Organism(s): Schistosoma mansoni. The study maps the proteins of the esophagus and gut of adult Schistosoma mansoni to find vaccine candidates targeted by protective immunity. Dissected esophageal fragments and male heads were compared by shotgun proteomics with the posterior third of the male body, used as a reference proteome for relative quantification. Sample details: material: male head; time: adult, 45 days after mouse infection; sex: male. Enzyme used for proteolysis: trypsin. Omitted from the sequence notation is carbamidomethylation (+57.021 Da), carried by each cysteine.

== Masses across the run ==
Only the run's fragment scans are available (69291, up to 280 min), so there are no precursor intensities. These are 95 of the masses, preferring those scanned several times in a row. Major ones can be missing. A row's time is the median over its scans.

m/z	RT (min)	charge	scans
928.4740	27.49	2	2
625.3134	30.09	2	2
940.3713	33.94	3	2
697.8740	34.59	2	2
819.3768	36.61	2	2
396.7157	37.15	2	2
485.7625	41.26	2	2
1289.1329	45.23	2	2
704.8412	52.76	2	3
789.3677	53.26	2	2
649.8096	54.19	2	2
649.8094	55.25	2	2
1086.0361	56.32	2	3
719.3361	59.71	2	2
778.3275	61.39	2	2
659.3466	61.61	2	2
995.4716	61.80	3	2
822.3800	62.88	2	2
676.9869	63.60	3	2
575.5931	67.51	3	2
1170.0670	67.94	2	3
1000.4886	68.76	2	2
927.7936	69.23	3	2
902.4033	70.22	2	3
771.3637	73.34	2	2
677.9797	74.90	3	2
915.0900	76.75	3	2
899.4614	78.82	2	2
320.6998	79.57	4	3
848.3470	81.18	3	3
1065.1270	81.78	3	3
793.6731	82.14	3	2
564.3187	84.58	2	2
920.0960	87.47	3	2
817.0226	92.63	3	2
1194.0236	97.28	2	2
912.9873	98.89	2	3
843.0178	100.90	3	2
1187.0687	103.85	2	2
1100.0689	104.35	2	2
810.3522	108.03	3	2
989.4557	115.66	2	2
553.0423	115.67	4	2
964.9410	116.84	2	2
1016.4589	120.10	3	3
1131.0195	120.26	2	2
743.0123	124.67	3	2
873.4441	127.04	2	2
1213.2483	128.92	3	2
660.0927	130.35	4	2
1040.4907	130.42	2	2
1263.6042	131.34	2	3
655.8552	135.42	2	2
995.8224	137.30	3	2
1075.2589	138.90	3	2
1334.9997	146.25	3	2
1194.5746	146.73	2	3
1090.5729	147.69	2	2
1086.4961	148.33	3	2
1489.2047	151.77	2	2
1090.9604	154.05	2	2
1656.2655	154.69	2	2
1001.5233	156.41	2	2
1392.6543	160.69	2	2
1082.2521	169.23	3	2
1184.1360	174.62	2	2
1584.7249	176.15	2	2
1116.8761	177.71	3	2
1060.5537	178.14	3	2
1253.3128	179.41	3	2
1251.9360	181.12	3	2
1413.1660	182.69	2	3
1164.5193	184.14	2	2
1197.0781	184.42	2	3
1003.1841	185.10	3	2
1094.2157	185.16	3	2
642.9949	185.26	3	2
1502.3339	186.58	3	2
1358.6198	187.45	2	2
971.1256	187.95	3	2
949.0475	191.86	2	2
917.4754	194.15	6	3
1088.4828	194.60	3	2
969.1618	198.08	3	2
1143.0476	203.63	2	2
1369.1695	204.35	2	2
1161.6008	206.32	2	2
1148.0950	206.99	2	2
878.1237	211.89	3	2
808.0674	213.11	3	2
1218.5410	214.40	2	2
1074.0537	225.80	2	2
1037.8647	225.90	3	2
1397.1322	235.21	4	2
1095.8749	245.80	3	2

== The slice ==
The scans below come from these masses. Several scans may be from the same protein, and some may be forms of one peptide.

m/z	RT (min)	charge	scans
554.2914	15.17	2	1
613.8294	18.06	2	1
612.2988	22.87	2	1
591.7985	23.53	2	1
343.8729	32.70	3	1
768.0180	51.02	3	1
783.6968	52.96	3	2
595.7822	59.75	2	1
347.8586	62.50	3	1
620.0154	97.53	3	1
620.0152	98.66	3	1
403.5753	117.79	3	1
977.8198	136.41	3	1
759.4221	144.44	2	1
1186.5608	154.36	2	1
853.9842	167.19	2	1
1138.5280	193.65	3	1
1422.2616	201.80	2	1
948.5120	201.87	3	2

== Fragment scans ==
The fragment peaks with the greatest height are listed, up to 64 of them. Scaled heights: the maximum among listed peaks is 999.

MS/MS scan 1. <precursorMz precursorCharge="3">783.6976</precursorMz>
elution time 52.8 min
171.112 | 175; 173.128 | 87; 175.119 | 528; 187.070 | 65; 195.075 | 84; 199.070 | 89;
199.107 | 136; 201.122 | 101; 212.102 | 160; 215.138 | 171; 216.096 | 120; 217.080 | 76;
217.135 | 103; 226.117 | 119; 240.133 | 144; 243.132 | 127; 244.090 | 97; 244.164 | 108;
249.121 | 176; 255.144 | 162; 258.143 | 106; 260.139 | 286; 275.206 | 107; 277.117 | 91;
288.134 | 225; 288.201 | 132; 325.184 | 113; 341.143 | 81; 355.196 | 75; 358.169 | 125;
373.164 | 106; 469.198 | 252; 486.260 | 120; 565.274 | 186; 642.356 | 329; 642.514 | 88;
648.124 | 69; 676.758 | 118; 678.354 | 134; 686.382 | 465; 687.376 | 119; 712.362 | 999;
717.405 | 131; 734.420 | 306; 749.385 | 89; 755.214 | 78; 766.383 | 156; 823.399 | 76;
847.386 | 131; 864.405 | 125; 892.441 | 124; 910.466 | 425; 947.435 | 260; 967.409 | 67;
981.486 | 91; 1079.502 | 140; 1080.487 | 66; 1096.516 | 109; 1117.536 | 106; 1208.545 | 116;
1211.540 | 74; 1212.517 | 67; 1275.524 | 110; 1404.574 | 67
Assignments: 244.164 is y_2+, 486.260 is y_4+, 712.362 is y_6+, 910.466 is y_8+, 981.486 is y_9+, 243.132 is b_2+, 565.274 is b_5+, 678.354 is b_6+, 749.385 is b_7+, 864.405 is b_8+, 1079.502 is b_10+, 1208.545 is b_11+, 355.196 is y_3-NH3+, 892.441 is y_8-H2O+, 847.386 is b_8-NH3+, 947.435 is b_9-H2O+, 215.138 is a_2+, 341.143 is PEN internal, 469.198 is PENQ internal
Top hit: LEANHIADTNECAPTPENQPK (confidence 99%)

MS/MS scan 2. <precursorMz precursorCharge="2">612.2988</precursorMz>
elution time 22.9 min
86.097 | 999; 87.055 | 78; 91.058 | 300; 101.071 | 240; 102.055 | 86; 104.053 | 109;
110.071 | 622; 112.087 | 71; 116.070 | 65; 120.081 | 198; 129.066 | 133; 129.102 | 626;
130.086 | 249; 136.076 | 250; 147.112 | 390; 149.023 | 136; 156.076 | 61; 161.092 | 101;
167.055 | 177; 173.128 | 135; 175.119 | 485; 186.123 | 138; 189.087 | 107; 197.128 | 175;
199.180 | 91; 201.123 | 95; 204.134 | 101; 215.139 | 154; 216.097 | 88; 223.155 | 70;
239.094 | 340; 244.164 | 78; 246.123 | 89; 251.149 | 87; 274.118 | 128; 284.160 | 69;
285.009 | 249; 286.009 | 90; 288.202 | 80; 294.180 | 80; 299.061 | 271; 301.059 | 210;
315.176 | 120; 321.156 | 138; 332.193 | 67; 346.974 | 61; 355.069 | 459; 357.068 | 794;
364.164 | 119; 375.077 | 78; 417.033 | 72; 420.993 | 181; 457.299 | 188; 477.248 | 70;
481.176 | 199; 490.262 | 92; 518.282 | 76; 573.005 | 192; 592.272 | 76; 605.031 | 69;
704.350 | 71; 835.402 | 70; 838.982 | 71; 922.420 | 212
Assignments: 147.112 is y_1+, 204.134 is y_2+, 364.164 is y_3+, 477.248 is y_4+, 592.272 is y_5+, 835.402 is y_7+, 922.420 is y_8+, 189.087 is b_2+, 129.102 is y_1-H2O+, 130.086 is y_1-NH3+, 186.123 is y_2-H2O+, 284.160 is b_3-H2O+, 161.092 is a_2+, 86.097 is immonium L/I
Top hit: TSLSDKDICGK (confidence 99%)

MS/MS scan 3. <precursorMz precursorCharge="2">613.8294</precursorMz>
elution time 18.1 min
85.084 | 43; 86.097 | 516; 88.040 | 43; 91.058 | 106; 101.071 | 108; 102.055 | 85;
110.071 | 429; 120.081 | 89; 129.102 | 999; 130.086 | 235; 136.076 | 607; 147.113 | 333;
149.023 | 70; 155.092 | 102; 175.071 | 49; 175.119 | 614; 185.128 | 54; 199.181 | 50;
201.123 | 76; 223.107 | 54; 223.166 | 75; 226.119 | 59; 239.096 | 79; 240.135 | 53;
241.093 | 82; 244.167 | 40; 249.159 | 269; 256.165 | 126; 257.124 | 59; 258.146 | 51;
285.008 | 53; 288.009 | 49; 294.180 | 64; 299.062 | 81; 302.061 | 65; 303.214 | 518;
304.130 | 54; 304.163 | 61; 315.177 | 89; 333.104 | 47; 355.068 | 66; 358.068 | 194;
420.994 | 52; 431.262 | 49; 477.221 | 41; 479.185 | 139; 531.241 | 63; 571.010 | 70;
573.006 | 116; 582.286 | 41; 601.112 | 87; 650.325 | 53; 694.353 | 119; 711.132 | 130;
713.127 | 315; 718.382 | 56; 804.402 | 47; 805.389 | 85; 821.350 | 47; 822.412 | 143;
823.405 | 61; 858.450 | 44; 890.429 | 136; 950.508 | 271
Assignments: 175.119 is y_1+, 303.214 is y_2+, 694.353 is y_5+, 822.412 is y_6+, 950.508 is y_7+, 804.402 is y_6-H2O+, 805.389 is y_6-NH3+, 249.159 is a_2+, 86.097 is immonium L/I, 88.040 is immonium D, 101.071 is immonium Q, 102.055 is immonium E, 120.081 is immonium F, 136.076 is immonium Y
Top hit: YIKQEFDKR (confidence 99%)

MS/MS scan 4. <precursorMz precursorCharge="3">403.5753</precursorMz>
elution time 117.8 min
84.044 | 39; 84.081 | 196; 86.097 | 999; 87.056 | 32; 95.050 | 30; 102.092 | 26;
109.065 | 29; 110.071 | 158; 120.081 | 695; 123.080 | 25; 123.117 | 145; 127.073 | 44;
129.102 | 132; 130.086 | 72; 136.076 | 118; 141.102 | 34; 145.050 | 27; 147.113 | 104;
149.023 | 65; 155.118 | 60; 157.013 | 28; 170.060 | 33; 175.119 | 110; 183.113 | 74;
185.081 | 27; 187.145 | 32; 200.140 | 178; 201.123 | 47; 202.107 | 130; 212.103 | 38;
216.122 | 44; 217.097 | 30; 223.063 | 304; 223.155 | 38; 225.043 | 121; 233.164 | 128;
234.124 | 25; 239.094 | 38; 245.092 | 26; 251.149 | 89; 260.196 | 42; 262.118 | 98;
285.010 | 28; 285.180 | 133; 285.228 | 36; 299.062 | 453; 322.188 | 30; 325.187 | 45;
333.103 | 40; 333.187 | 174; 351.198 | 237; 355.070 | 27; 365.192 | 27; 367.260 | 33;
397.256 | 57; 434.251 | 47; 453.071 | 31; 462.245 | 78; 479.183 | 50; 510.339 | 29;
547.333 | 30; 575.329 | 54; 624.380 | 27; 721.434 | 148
Assignments: 147.113 is y_1+, 260.196 is y_2+, 397.256 is y_3+, 510.339 is y_4+, 624.380 is y_5+, 721.434 is y_6+, 129.102 is y_1-H2O+, 130.086 is y_1-NH3+, 233.164 is a_2+, 325.187 is NLP internal, 365.192 is NLH internal, 462.245 is PNLH internal, 575.329 is PNLHL internal, 84.081 is immonium K-NH3, 86.097 is immonium L/I, 87.056 is immonium N, 110.071 is immonium H, 120.081 is immonium F
Top hit: LFNLPNLHLK (confidence 99%)

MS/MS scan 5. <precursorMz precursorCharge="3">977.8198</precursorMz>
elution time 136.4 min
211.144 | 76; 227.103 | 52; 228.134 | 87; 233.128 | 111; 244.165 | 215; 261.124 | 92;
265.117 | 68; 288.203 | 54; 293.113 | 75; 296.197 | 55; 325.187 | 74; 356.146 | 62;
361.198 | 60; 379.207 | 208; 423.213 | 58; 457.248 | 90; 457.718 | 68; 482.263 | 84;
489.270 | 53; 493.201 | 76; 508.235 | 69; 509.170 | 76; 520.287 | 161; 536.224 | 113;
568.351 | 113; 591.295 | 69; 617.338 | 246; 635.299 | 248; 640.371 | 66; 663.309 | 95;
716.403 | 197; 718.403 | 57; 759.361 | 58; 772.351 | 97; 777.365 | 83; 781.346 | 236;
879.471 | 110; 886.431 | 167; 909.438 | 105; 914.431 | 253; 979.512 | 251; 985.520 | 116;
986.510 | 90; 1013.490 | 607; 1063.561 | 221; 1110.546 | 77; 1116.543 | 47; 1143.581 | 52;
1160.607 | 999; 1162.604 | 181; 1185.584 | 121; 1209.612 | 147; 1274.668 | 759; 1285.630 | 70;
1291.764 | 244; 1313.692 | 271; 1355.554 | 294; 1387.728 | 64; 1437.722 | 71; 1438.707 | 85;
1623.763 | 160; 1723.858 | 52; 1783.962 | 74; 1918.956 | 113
Assignments: 617.338 is y_5+, 716.403 is y_6+, 879.471 is y_7+, 1063.561 is y_9+, 1160.607 is y_10+, 1274.668 is y_11+, 1437.722 is y_12+, 1623.763 is y_14+, 1918.956 is y_17+, 379.207 is b_3+, 591.295 is b_5+, 777.365 is b_6+, 914.431 is b_7+, 457.718 is b_7++, 1013.490 is b_8+, 1110.546 is b_9+, 1209.612 is b_10+, 886.431 is b_15++, 1143.581 is y_10-NH3+, 361.198 is b_3-H2O+, 759.361 is b_6-H2O+, 228.134 is LN internal, 233.128 is PY-CO internal, 261.124 is PY internal, 265.117 is EY-CO internal, 293.113 is EY internal, 296.197 is VPV internal, 423.213 is WHV internal, 482.263 is PVVGE internal, 536.224 is HPDW internal
Top hit: LQHPDWHVPVVGEYNPSPYVSLNQR (confidence 99%)

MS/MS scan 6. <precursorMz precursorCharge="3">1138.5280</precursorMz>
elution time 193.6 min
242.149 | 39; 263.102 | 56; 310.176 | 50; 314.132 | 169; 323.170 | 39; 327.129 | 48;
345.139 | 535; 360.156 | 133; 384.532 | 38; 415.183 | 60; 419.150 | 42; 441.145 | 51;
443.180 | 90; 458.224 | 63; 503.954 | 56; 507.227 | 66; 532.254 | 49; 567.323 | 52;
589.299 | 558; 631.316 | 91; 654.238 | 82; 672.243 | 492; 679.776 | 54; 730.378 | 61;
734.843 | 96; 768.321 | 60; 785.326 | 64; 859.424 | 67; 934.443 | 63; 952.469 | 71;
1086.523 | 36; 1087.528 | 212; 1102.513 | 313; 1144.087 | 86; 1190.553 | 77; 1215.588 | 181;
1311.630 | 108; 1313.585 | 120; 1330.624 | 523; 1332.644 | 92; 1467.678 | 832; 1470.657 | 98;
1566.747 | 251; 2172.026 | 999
Assignments: 631.316 is y_6+, 730.378 is y_7+, 859.424 is y_8+, 1102.513 is y_10+, 1215.588 is y_11+, 1330.624 is y_12+, 1467.678 is y_13+, 1566.747 is y_14+, 2172.026 is y_19+, 1086.523 is y_19++, 345.139 is b_3+, 458.224 is b_4+, 1313.585 is y_12-NH3+, 327.129 is b_3-H2O+, 242.149 is QL internal, 263.102 is FD internal, 314.132 is PTD internal, 360.156 is PFD internal, 415.183 is EEVG internal, 672.243 is PTDEND internal
Top hit: SEQLPTDENDIPFDFVVHDINEEVGGNLDR (confidence 90%)

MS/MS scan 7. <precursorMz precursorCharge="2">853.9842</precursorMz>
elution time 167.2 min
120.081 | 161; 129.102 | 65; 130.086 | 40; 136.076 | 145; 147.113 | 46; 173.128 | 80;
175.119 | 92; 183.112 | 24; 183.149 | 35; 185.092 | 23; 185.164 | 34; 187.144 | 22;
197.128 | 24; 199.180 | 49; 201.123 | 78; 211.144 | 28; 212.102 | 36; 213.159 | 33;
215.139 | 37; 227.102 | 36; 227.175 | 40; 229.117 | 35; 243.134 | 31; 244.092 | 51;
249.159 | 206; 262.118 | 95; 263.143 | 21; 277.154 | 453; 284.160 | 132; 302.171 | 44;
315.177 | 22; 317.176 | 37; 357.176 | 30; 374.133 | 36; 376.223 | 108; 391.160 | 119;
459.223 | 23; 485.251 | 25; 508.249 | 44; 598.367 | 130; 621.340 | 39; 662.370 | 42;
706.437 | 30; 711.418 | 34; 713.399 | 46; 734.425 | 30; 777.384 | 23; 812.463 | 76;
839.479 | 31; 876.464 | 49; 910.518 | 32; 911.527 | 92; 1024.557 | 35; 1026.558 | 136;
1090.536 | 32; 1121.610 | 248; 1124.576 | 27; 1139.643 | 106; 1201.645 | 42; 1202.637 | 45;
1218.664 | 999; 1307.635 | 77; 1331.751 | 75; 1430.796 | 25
Assignments: 175.119 is y_1+, 485.251 is y_3+, 711.418 is y_5+, 839.479 is y_6+, 910.518 is y_7+, 1024.557 is y_8+, 1121.610 is y_9+, 1218.664 is y_10+, 1331.751 is y_11+, 277.154 is b_2+, 376.223 is b_3+, 1201.645 is y_10-NH3+, 249.159 is a_2+, 183.149 is LP-CO internal, 185.164 is VL-CO internal, 199.180 is IL-CO internal, 211.144 is LP internal, 212.102 is PN internal, 213.159 is VL internal, 227.175 is IL internal, 508.249 is PPNAQ internal, 621.340 is PPNAQI internal, 120.081 is immonium F, 136.076 is immonium Y
Top hit: IYVLPPNAQILFYR (confidence 99%)

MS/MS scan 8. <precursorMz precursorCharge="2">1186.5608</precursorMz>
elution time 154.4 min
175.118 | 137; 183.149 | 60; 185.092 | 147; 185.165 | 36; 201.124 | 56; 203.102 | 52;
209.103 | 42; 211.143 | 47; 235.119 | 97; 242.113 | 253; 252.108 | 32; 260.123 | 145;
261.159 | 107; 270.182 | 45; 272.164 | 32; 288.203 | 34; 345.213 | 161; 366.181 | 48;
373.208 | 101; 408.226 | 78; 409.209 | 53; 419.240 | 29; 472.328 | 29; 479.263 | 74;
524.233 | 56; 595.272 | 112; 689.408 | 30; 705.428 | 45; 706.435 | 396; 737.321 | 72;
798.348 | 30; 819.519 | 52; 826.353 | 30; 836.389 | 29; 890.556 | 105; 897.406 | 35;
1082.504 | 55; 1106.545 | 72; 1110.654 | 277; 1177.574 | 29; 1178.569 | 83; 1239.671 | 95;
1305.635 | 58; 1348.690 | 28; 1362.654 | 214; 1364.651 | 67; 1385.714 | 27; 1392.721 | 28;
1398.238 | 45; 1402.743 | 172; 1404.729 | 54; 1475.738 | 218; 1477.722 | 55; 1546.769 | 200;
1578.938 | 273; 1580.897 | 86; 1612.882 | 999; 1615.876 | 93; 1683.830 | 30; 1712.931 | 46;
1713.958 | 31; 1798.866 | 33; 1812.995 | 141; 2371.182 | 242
Assignments: 175.118 is y_1+, 1106.545 is y_9+, 1177.574 is y_10+, 1305.635 is y_12+, 1362.654 is y_13+, 1475.738 is y_14+, 1546.769 is y_15+, 1683.830 is y_16+, 826.353 is b_7+, 798.348 is a_7+
Top hit: SDSWVNHALGGAASGLICTWNR (confidence 90%)

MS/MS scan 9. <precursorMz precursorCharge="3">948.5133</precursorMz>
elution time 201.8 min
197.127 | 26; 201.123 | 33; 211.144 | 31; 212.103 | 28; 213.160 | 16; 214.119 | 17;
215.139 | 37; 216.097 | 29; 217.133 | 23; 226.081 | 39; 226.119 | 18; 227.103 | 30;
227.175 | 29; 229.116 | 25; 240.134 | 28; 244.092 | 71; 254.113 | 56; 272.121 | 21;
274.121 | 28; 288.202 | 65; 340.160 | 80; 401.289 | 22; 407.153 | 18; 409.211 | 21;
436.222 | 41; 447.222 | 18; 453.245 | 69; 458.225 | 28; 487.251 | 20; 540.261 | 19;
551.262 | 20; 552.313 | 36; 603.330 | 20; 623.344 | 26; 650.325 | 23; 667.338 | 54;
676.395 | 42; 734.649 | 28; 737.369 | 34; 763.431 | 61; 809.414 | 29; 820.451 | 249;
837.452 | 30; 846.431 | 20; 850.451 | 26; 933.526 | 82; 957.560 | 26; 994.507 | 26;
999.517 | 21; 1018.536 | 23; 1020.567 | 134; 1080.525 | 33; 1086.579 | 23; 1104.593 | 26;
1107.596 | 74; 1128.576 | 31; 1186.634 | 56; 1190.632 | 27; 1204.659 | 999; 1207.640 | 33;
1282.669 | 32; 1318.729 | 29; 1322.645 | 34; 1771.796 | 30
Assignments: 288.202 is y_2+, 401.289 is y_3+, 676.395 is y_6+, 763.431 is y_7+, 820.451 is y_8+, 933.526 is y_9+, 1020.567 is y_10+, 1107.596 is y_11+, 1204.659 is y_12+, 623.344 is b_6+, 1186.634 is y_12-H2O+, 197.127 is TI-H2O internal, 201.123 is SL internal, 211.144 is LP internal, 212.103 is PN internal, 213.160 is LV internal, 214.119 is VN internal, 215.139 is TI internal, 216.097 is NE-CO internal, 226.081 is NE-H2O internal, 227.175 is LL internal, 244.092 is NE internal, 254.113 is PSS-H2O internal, 272.121 is PSS internal, 340.160 is PNQ internal, 407.153 is NEY internal, 453.245 is LPNQ internal, 552.313 is PNQLV internal, 667.338 is PNQLVD internal
Top hit: GLLPNQLVDAVNEYLPSSLGSSSTIIR (confidence 90%)

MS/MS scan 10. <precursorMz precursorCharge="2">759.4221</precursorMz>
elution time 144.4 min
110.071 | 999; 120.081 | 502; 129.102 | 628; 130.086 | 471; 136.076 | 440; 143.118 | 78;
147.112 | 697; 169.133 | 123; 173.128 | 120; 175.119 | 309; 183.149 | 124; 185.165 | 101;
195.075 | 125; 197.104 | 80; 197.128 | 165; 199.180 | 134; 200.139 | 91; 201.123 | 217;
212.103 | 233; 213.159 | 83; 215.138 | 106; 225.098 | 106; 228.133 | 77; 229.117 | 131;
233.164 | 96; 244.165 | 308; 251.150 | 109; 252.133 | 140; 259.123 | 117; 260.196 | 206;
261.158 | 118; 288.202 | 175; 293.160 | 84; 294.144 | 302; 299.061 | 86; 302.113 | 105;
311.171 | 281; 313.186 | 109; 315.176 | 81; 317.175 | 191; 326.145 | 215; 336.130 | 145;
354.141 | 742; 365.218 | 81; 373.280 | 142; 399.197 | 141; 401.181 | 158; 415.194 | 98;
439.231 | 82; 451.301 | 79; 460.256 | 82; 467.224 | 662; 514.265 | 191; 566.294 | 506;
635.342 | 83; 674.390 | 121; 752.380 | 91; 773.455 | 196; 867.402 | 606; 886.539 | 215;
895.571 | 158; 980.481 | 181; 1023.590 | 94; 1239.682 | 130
Assignments: 147.112 is y_1+, 244.165 is y_2+, 635.342 is y_5+, 212.103 is b_2+, 311.171 is b_3+, 129.102 is y_1-H2O+, 130.086 is y_1-NH3+, 195.075 is b_2-NH3+, 293.160 is b_3-H2O+, 294.144 is b_3-NH3+, 313.186 is IAQ internal, 460.256 is FIAQ internal, 120.081 is immonium F, 136.076 is immonium Y
Top hit: NPVFIAQIYDLPK (confidence 90%)

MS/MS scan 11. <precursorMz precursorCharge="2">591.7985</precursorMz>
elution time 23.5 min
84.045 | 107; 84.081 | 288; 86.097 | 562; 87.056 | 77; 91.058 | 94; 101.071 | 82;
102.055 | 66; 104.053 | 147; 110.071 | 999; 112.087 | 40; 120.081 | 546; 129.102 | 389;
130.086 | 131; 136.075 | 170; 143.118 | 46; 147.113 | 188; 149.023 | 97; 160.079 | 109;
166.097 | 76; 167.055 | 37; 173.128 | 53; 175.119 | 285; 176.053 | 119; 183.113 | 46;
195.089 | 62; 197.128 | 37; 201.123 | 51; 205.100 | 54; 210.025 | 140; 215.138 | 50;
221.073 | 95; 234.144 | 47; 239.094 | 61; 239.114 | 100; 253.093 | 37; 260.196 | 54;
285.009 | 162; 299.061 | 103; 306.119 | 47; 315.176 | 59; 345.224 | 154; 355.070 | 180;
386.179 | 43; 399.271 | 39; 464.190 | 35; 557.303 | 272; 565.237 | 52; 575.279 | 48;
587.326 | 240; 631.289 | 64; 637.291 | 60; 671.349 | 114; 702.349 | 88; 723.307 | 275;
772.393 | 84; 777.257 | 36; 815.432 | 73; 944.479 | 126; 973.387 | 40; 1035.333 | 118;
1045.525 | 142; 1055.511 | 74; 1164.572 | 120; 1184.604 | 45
Assignments: 175.119 is y_1+, 587.326 is y_5+, 702.349 is y_6+, 815.432 is y_7+, 944.479 is y_8+, 1045.525 is y_9+, 239.114 is b_2+, 386.179 is y_3-NH3+, 84.045 is immonium E-H2O, 86.097 is immonium L/I, 87.056 is immonium N, 102.055 is immonium E, 110.071 is immonium H, 112.087 is immonium R-NH3
Top hit: HTEIDAINNR (confidence 99%)

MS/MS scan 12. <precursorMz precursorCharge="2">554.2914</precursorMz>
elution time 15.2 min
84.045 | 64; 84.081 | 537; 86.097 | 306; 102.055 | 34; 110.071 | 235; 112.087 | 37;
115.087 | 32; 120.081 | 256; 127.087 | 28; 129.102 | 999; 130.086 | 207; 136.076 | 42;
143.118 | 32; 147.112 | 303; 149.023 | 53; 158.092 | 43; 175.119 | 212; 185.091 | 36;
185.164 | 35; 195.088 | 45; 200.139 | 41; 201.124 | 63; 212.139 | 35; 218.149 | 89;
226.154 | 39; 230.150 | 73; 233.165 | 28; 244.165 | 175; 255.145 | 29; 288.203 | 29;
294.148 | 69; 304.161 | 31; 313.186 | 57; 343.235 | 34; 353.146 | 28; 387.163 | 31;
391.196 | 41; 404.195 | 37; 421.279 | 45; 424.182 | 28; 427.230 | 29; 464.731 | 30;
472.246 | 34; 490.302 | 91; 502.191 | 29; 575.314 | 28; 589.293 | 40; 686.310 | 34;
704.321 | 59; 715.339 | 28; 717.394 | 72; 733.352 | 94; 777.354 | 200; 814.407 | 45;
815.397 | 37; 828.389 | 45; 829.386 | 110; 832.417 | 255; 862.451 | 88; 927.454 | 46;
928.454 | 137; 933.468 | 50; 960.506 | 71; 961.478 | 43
Assignments: 147.112 is y_1+, 218.149 is y_2+, 717.394 is y_6+, 832.417 is y_7+, 960.506 is y_8+, 391.196 is b_3+, 777.354 is b_6+, 961.478 is b_8+, 129.102 is y_1-H2O+, 130.086 is y_1-NH3+, 200.139 is y_2-H2O+, 201.124 is y_2-NH3+, 814.407 is y_7-H2O+, 815.397 is y_7-NH3+, 472.246 is y_8-NH3++, 387.163 is DDR internal, 502.191 is DDRD internal, 84.081 is immonium K-NH3, 86.097 is immonium L/I, 112.087 is immonium R-NH3, 120.081 is immonium F
Top hit: FKDDRDIAK (confidence 99%)

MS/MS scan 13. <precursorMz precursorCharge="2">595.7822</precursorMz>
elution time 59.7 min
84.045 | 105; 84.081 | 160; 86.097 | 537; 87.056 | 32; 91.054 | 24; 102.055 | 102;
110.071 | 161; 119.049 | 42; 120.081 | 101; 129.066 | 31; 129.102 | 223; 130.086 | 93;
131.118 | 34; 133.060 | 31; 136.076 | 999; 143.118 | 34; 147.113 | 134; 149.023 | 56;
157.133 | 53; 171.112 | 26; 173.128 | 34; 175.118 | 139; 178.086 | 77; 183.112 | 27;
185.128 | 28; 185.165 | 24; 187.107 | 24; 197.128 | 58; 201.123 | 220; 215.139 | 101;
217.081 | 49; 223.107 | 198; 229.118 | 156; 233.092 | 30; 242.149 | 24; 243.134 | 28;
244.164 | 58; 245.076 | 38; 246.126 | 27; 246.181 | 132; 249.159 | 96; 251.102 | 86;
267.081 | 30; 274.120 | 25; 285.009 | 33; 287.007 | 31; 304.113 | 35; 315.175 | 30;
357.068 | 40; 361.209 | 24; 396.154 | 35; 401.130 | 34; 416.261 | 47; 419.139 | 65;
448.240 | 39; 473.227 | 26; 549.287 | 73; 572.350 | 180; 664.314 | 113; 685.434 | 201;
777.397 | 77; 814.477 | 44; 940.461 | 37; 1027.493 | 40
Assignments: 147.113 is y_1+, 246.181 is y_2+, 361.209 is y_3+, 448.240 is y_4+, 549.287 is y_5+, 664.314 is y_6+, 777.397 is y_7+, 940.461 is y_8+, 1027.493 is y_9+, 251.102 is b_2+, 129.102 is y_1-H2O+, 130.086 is y_1-NH3+, 233.092 is b_2-H2O+, 396.154 is b_3-H2O+, 223.107 is a_2+, 201.123 is ID-CO internal, 217.081 is DT internal, 229.118 is ID internal, 304.113 is DTS internal, 419.139 is DTSD internal, 84.081 is immonium K-NH3, 86.097 is immonium L/I, 136.076 is immonium Y
Top hit: YSYIDTSDVK (confidence 99%)

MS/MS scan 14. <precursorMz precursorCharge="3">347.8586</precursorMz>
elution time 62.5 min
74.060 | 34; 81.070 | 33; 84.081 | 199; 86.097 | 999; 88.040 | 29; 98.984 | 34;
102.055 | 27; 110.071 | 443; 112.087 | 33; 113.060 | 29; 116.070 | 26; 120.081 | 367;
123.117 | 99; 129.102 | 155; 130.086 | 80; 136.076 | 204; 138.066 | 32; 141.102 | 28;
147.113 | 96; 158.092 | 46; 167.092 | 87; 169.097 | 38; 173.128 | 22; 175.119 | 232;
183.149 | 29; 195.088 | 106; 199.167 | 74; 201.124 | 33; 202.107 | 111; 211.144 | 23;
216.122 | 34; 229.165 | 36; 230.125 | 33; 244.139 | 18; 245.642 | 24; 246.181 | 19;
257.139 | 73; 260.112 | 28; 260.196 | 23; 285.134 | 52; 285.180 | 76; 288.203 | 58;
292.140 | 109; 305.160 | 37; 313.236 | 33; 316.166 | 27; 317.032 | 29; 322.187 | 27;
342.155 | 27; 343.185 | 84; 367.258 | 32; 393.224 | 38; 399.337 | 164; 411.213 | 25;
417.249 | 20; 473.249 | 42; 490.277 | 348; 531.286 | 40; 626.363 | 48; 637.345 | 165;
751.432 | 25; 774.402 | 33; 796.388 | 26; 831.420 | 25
Assignments: 175.119 is y_1+, 322.187 is y_2+, 393.224 is y_3+, 490.277 is y_4+, 245.642 is y_4++, 637.345 is y_5+, 774.402 is y_6+, 831.420 is y_7+, 211.144 is b_2+, 158.092 is y_1-NH3+, 305.160 is y_2-NH3+, 473.249 is y_4-NH3+, 183.149 is a_2+, 141.102 is PA-CO internal, 167.092 is GH-CO internal, 169.097 is PA internal, 195.088 is GH internal, 257.139 is HF-CO internal, 285.134 is HF internal, 292.140 is PGH internal, 316.166 is FPA internal, 342.155 is GHF internal, 86.097 is immonium L/I, 110.071 is immonium H, 112.087 is immonium R-NH3, 120.081 is immonium F
Top hit: IPGHFPAFR (confidence 99%)

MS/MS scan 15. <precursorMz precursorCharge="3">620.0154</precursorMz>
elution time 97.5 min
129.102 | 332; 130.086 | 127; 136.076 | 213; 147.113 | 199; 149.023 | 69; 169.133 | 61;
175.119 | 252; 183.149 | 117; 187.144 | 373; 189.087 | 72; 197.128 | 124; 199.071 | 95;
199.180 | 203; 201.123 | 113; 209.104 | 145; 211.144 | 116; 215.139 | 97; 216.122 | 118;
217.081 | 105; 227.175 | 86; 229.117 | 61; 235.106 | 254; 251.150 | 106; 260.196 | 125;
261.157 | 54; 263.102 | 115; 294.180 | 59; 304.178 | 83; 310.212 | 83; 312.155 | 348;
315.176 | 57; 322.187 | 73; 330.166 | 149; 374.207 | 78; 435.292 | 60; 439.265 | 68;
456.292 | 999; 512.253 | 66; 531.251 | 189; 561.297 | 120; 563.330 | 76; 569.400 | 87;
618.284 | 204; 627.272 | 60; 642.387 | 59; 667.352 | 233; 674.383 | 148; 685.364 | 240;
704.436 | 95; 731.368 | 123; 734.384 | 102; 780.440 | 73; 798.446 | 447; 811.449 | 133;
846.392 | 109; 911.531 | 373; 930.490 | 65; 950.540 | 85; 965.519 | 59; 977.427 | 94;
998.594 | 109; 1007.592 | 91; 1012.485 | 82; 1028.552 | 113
Assignments: 175.119 is y_1+, 561.297 is y_5+, 674.383 is y_6+, 811.449 is y_7+, 965.519 is y_9+, 667.352 is b_6+, 780.440 is b_7+, 950.540 is b_9+
Top hit: GRPQLDIIGPHLISEGR (confidence 90%)

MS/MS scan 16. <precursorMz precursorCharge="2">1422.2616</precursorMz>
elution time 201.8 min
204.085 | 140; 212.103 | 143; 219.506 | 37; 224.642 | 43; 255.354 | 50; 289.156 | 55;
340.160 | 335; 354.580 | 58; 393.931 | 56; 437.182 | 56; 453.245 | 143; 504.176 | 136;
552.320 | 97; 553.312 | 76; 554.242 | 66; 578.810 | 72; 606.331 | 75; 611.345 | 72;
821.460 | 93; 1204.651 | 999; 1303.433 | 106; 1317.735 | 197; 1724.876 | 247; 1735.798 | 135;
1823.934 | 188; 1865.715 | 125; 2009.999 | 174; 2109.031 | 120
Assignments: 1204.651 is y_12+, 1317.735 is y_13+, 1823.934 is b_17+, 606.331 is b_6-NH3+, 340.160 is PNQ internal, 453.245 is LPNQ internal
Top hit: GLLPNQLVDAVNEYLPSSLGSSSTIIR (confidence 60%)

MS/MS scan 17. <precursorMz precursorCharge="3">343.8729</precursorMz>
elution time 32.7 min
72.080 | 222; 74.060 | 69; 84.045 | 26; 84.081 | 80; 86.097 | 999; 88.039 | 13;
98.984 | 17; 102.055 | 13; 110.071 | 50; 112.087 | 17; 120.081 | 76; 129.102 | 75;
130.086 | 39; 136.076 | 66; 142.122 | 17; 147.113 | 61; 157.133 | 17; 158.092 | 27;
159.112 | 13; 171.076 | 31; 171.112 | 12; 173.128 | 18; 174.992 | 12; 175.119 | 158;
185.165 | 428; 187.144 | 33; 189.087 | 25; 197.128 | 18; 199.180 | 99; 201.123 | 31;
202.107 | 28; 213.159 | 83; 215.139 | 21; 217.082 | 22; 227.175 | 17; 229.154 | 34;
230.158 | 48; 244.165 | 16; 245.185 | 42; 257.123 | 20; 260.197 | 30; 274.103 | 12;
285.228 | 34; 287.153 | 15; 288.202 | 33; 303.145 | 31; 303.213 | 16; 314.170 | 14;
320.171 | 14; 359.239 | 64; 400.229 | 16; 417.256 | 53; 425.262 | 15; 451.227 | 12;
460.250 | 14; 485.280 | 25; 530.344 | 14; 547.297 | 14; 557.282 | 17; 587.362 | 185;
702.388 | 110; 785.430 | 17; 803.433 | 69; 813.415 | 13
Assignments: 175.119 is y_1+, 303.213 is y_2+, 417.256 is y_3+, 530.344 is y_4+, 587.362 is y_5+, 702.388 is y_6+, 803.433 is y_7+, 227.175 is b_2+, 158.092 is y_1-NH3+, 400.229 is y_3-NH3+, 785.430 is y_7-H2O+, 199.180 is a_2+, 171.112 is GL internal, 187.144 is LT-CO internal, 189.087 is TD-CO internal, 197.128 is LT-H2O internal, 215.139 is LT internal, 217.082 is TD internal, 274.103 is TDG internal, 74.060 is immonium T, 84.081 is immonium K-NH3, 86.097 is immonium L/I, 88.039 is immonium D, 112.087 is immonium R-NH3
Top hit: LLTDGLNKR (confidence 99%)

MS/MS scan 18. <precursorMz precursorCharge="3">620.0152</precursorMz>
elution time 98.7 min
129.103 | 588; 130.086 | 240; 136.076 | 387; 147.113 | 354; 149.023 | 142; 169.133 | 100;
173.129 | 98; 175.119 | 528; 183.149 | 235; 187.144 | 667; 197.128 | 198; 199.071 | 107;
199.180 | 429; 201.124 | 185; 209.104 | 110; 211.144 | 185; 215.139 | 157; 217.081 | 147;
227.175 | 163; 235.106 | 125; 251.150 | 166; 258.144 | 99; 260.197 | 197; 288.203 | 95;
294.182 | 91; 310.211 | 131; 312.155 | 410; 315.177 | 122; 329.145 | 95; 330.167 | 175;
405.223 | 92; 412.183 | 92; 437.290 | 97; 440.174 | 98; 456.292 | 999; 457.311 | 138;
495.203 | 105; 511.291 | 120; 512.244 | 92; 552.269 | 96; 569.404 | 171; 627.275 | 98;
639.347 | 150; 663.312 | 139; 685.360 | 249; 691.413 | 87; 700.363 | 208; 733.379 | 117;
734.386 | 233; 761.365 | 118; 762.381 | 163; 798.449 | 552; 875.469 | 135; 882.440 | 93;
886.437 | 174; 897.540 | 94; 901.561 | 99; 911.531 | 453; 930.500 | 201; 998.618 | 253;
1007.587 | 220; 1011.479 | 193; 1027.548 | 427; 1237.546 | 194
Assignments: 147.113 is y_1+, 691.413 is y_6+, 901.561 is y_8+, 998.618 is y_9+, 251.150 is b_2+, 761.365 is b_7+, 129.103 is y_1-H2O+, 130.086 is y_1-NH3+, 734.386 is b_14-NH3++
Top hit: LHQGTSHVPPIIGFLNK (confidence 90%)

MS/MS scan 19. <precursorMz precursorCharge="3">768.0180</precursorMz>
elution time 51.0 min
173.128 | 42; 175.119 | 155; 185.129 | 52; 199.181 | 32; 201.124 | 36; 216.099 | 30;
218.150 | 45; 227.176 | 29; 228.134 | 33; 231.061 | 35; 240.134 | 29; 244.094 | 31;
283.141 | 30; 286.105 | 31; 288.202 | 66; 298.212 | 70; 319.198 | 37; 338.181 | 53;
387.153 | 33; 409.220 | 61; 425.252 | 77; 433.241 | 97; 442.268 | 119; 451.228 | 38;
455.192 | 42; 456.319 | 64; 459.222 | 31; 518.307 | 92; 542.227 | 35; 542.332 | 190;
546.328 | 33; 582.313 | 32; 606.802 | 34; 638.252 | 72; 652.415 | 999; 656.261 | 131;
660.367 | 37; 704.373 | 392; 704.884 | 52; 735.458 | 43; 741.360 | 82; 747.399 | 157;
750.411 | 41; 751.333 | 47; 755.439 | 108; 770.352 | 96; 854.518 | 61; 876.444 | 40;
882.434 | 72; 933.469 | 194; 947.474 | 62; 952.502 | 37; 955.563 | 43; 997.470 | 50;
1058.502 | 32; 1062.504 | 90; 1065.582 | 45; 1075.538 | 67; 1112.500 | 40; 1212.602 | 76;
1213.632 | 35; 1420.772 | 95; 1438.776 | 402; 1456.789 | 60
Assignments: 218.150 is y_2+, 319.198 is y_3+, 433.241 is y_4+, 546.328 is y_5+, 660.367 is y_6+, 747.399 is y_7+, 876.444 is y_8+, 933.469 is y_9+, 1062.504 is y_10+, 455.192 is b_4+, 542.227 is b_5+, 656.261 is b_6+, 882.434 is b_8+, 997.470 is b_9+, 1112.500 is b_10+, 201.124 is y_2-NH3+, 638.252 is b_6-H2O+, 751.333 is b_7-H2O+
Top hit: SETHSNIIDDQEGESNINTAK (confidence 99%)

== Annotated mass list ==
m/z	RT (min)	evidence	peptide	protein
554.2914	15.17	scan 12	FKDDRDIAK	Dynein light chain (A0A5K4FAR3)
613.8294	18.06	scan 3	YIKQEFDKR	Dynein light chain (A0A5K4FAR3)
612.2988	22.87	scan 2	TSLSDKDICGK	Putative rhoptry associated membrane antigen (A0A3Q0KHA7)
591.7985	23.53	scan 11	HTEIDAINNR	Putative rhoptry associated membrane antigen (A0A3Q0KHA7)
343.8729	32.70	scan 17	LLTDGLNKR	Phosphatidate cytidylyltransferase (G4VKI9)
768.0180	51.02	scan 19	SETHSNIIDDQEGESNINTAK	Putative rhoptry associated membrane antigen (A0A3Q0KHA7)
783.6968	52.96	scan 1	LEANHIADTNECAPTPENQPK	Putative rhoptry associated membrane antigen (A0A3Q0KHA7)
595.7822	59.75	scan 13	YSYIDTSDVK	Putative rhoptry associated membrane antigen (A0A3Q0KHA7)
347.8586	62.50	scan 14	IPGHFPAFR	LLGL domain-containing protein (A0A5K4F378)
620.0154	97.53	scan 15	GRPQLDIIGPHLISEGR	Serine/threonine-protein phosphatase (Q9NFN2)
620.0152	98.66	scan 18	LHQGTSHVPPIIGFLNK	Phosphatidate cytidylyltransferase (G4VKI9)
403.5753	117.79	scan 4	LFNLPNLHLK	LLGL domain-containing protein (A0A5K4F378)
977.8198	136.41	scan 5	LQHPDWHVPVVGEYNPSPYVSLNQR	Rhomboid domain-containing protein (A0A3Q0KRJ0)
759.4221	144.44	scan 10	NPVFIAQIYDLPK	Phosphatidate cytidylyltransferase (G4VKI9)
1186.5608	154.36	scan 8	SDSWVNHALGGAASGLICTWNR	Rhomboid domain-containing protein (A0A3Q0KRJ0)
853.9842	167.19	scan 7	IYVLPPNAQILFYR	Phosphatidate cytidylyltransferase (G4VKI9)
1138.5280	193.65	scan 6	SEQLPTDENDIPFDFVVHDINEEVGGNLDR	Putative rhoptry associated membrane antigen (A0A3Q0KHA7)
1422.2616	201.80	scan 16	GLLPNQLVDAVNEYLPSSLGSSSTIIR (uncertain)	Phosphatidate cytidylyltransferase (G4VKI9), if the peptide is right
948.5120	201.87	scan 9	GLLPNQLVDAVNEYLPSSLGSSSTIIR	Phosphatidate cytidylyltransferase (G4VKI9)

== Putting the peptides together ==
- Scans 1, 2, 6, 11, 13 and 19: 6 peptides of Putative rhoptry associated membrane antigen (A0A3Q0KHA7). These scans cover residues 196-216, 305-334, 508-528, 718-727 and 831-851 of its 901 residues.
- Scans 3 and 12: 2 peptides of Dynein light chain (A0A5K4FAR3). These scans cover residues 34-51 of its 92 residues.
- Scans 4 and 14: 2 peptides of LLGL domain-containing protein (A0A5K4F378). These scans cover residues 12-20 and 1045-1054 of its 1303 residues.
- Scans 5 and 8: 2 peptides of Rhomboid domain-containing protein (A0A3Q0KRJ0). These scans cover residues 63-84 and 111-135 of its 152 residues.
- Scans 7, 9, 10, 17 and 18: 5 peptides of Phosphatidate cytidylyltransferase (G4VKI9). These scans cover residues 69-85, 332-344 and 437-486 of its 506 residues. Scan 16 may belong here too.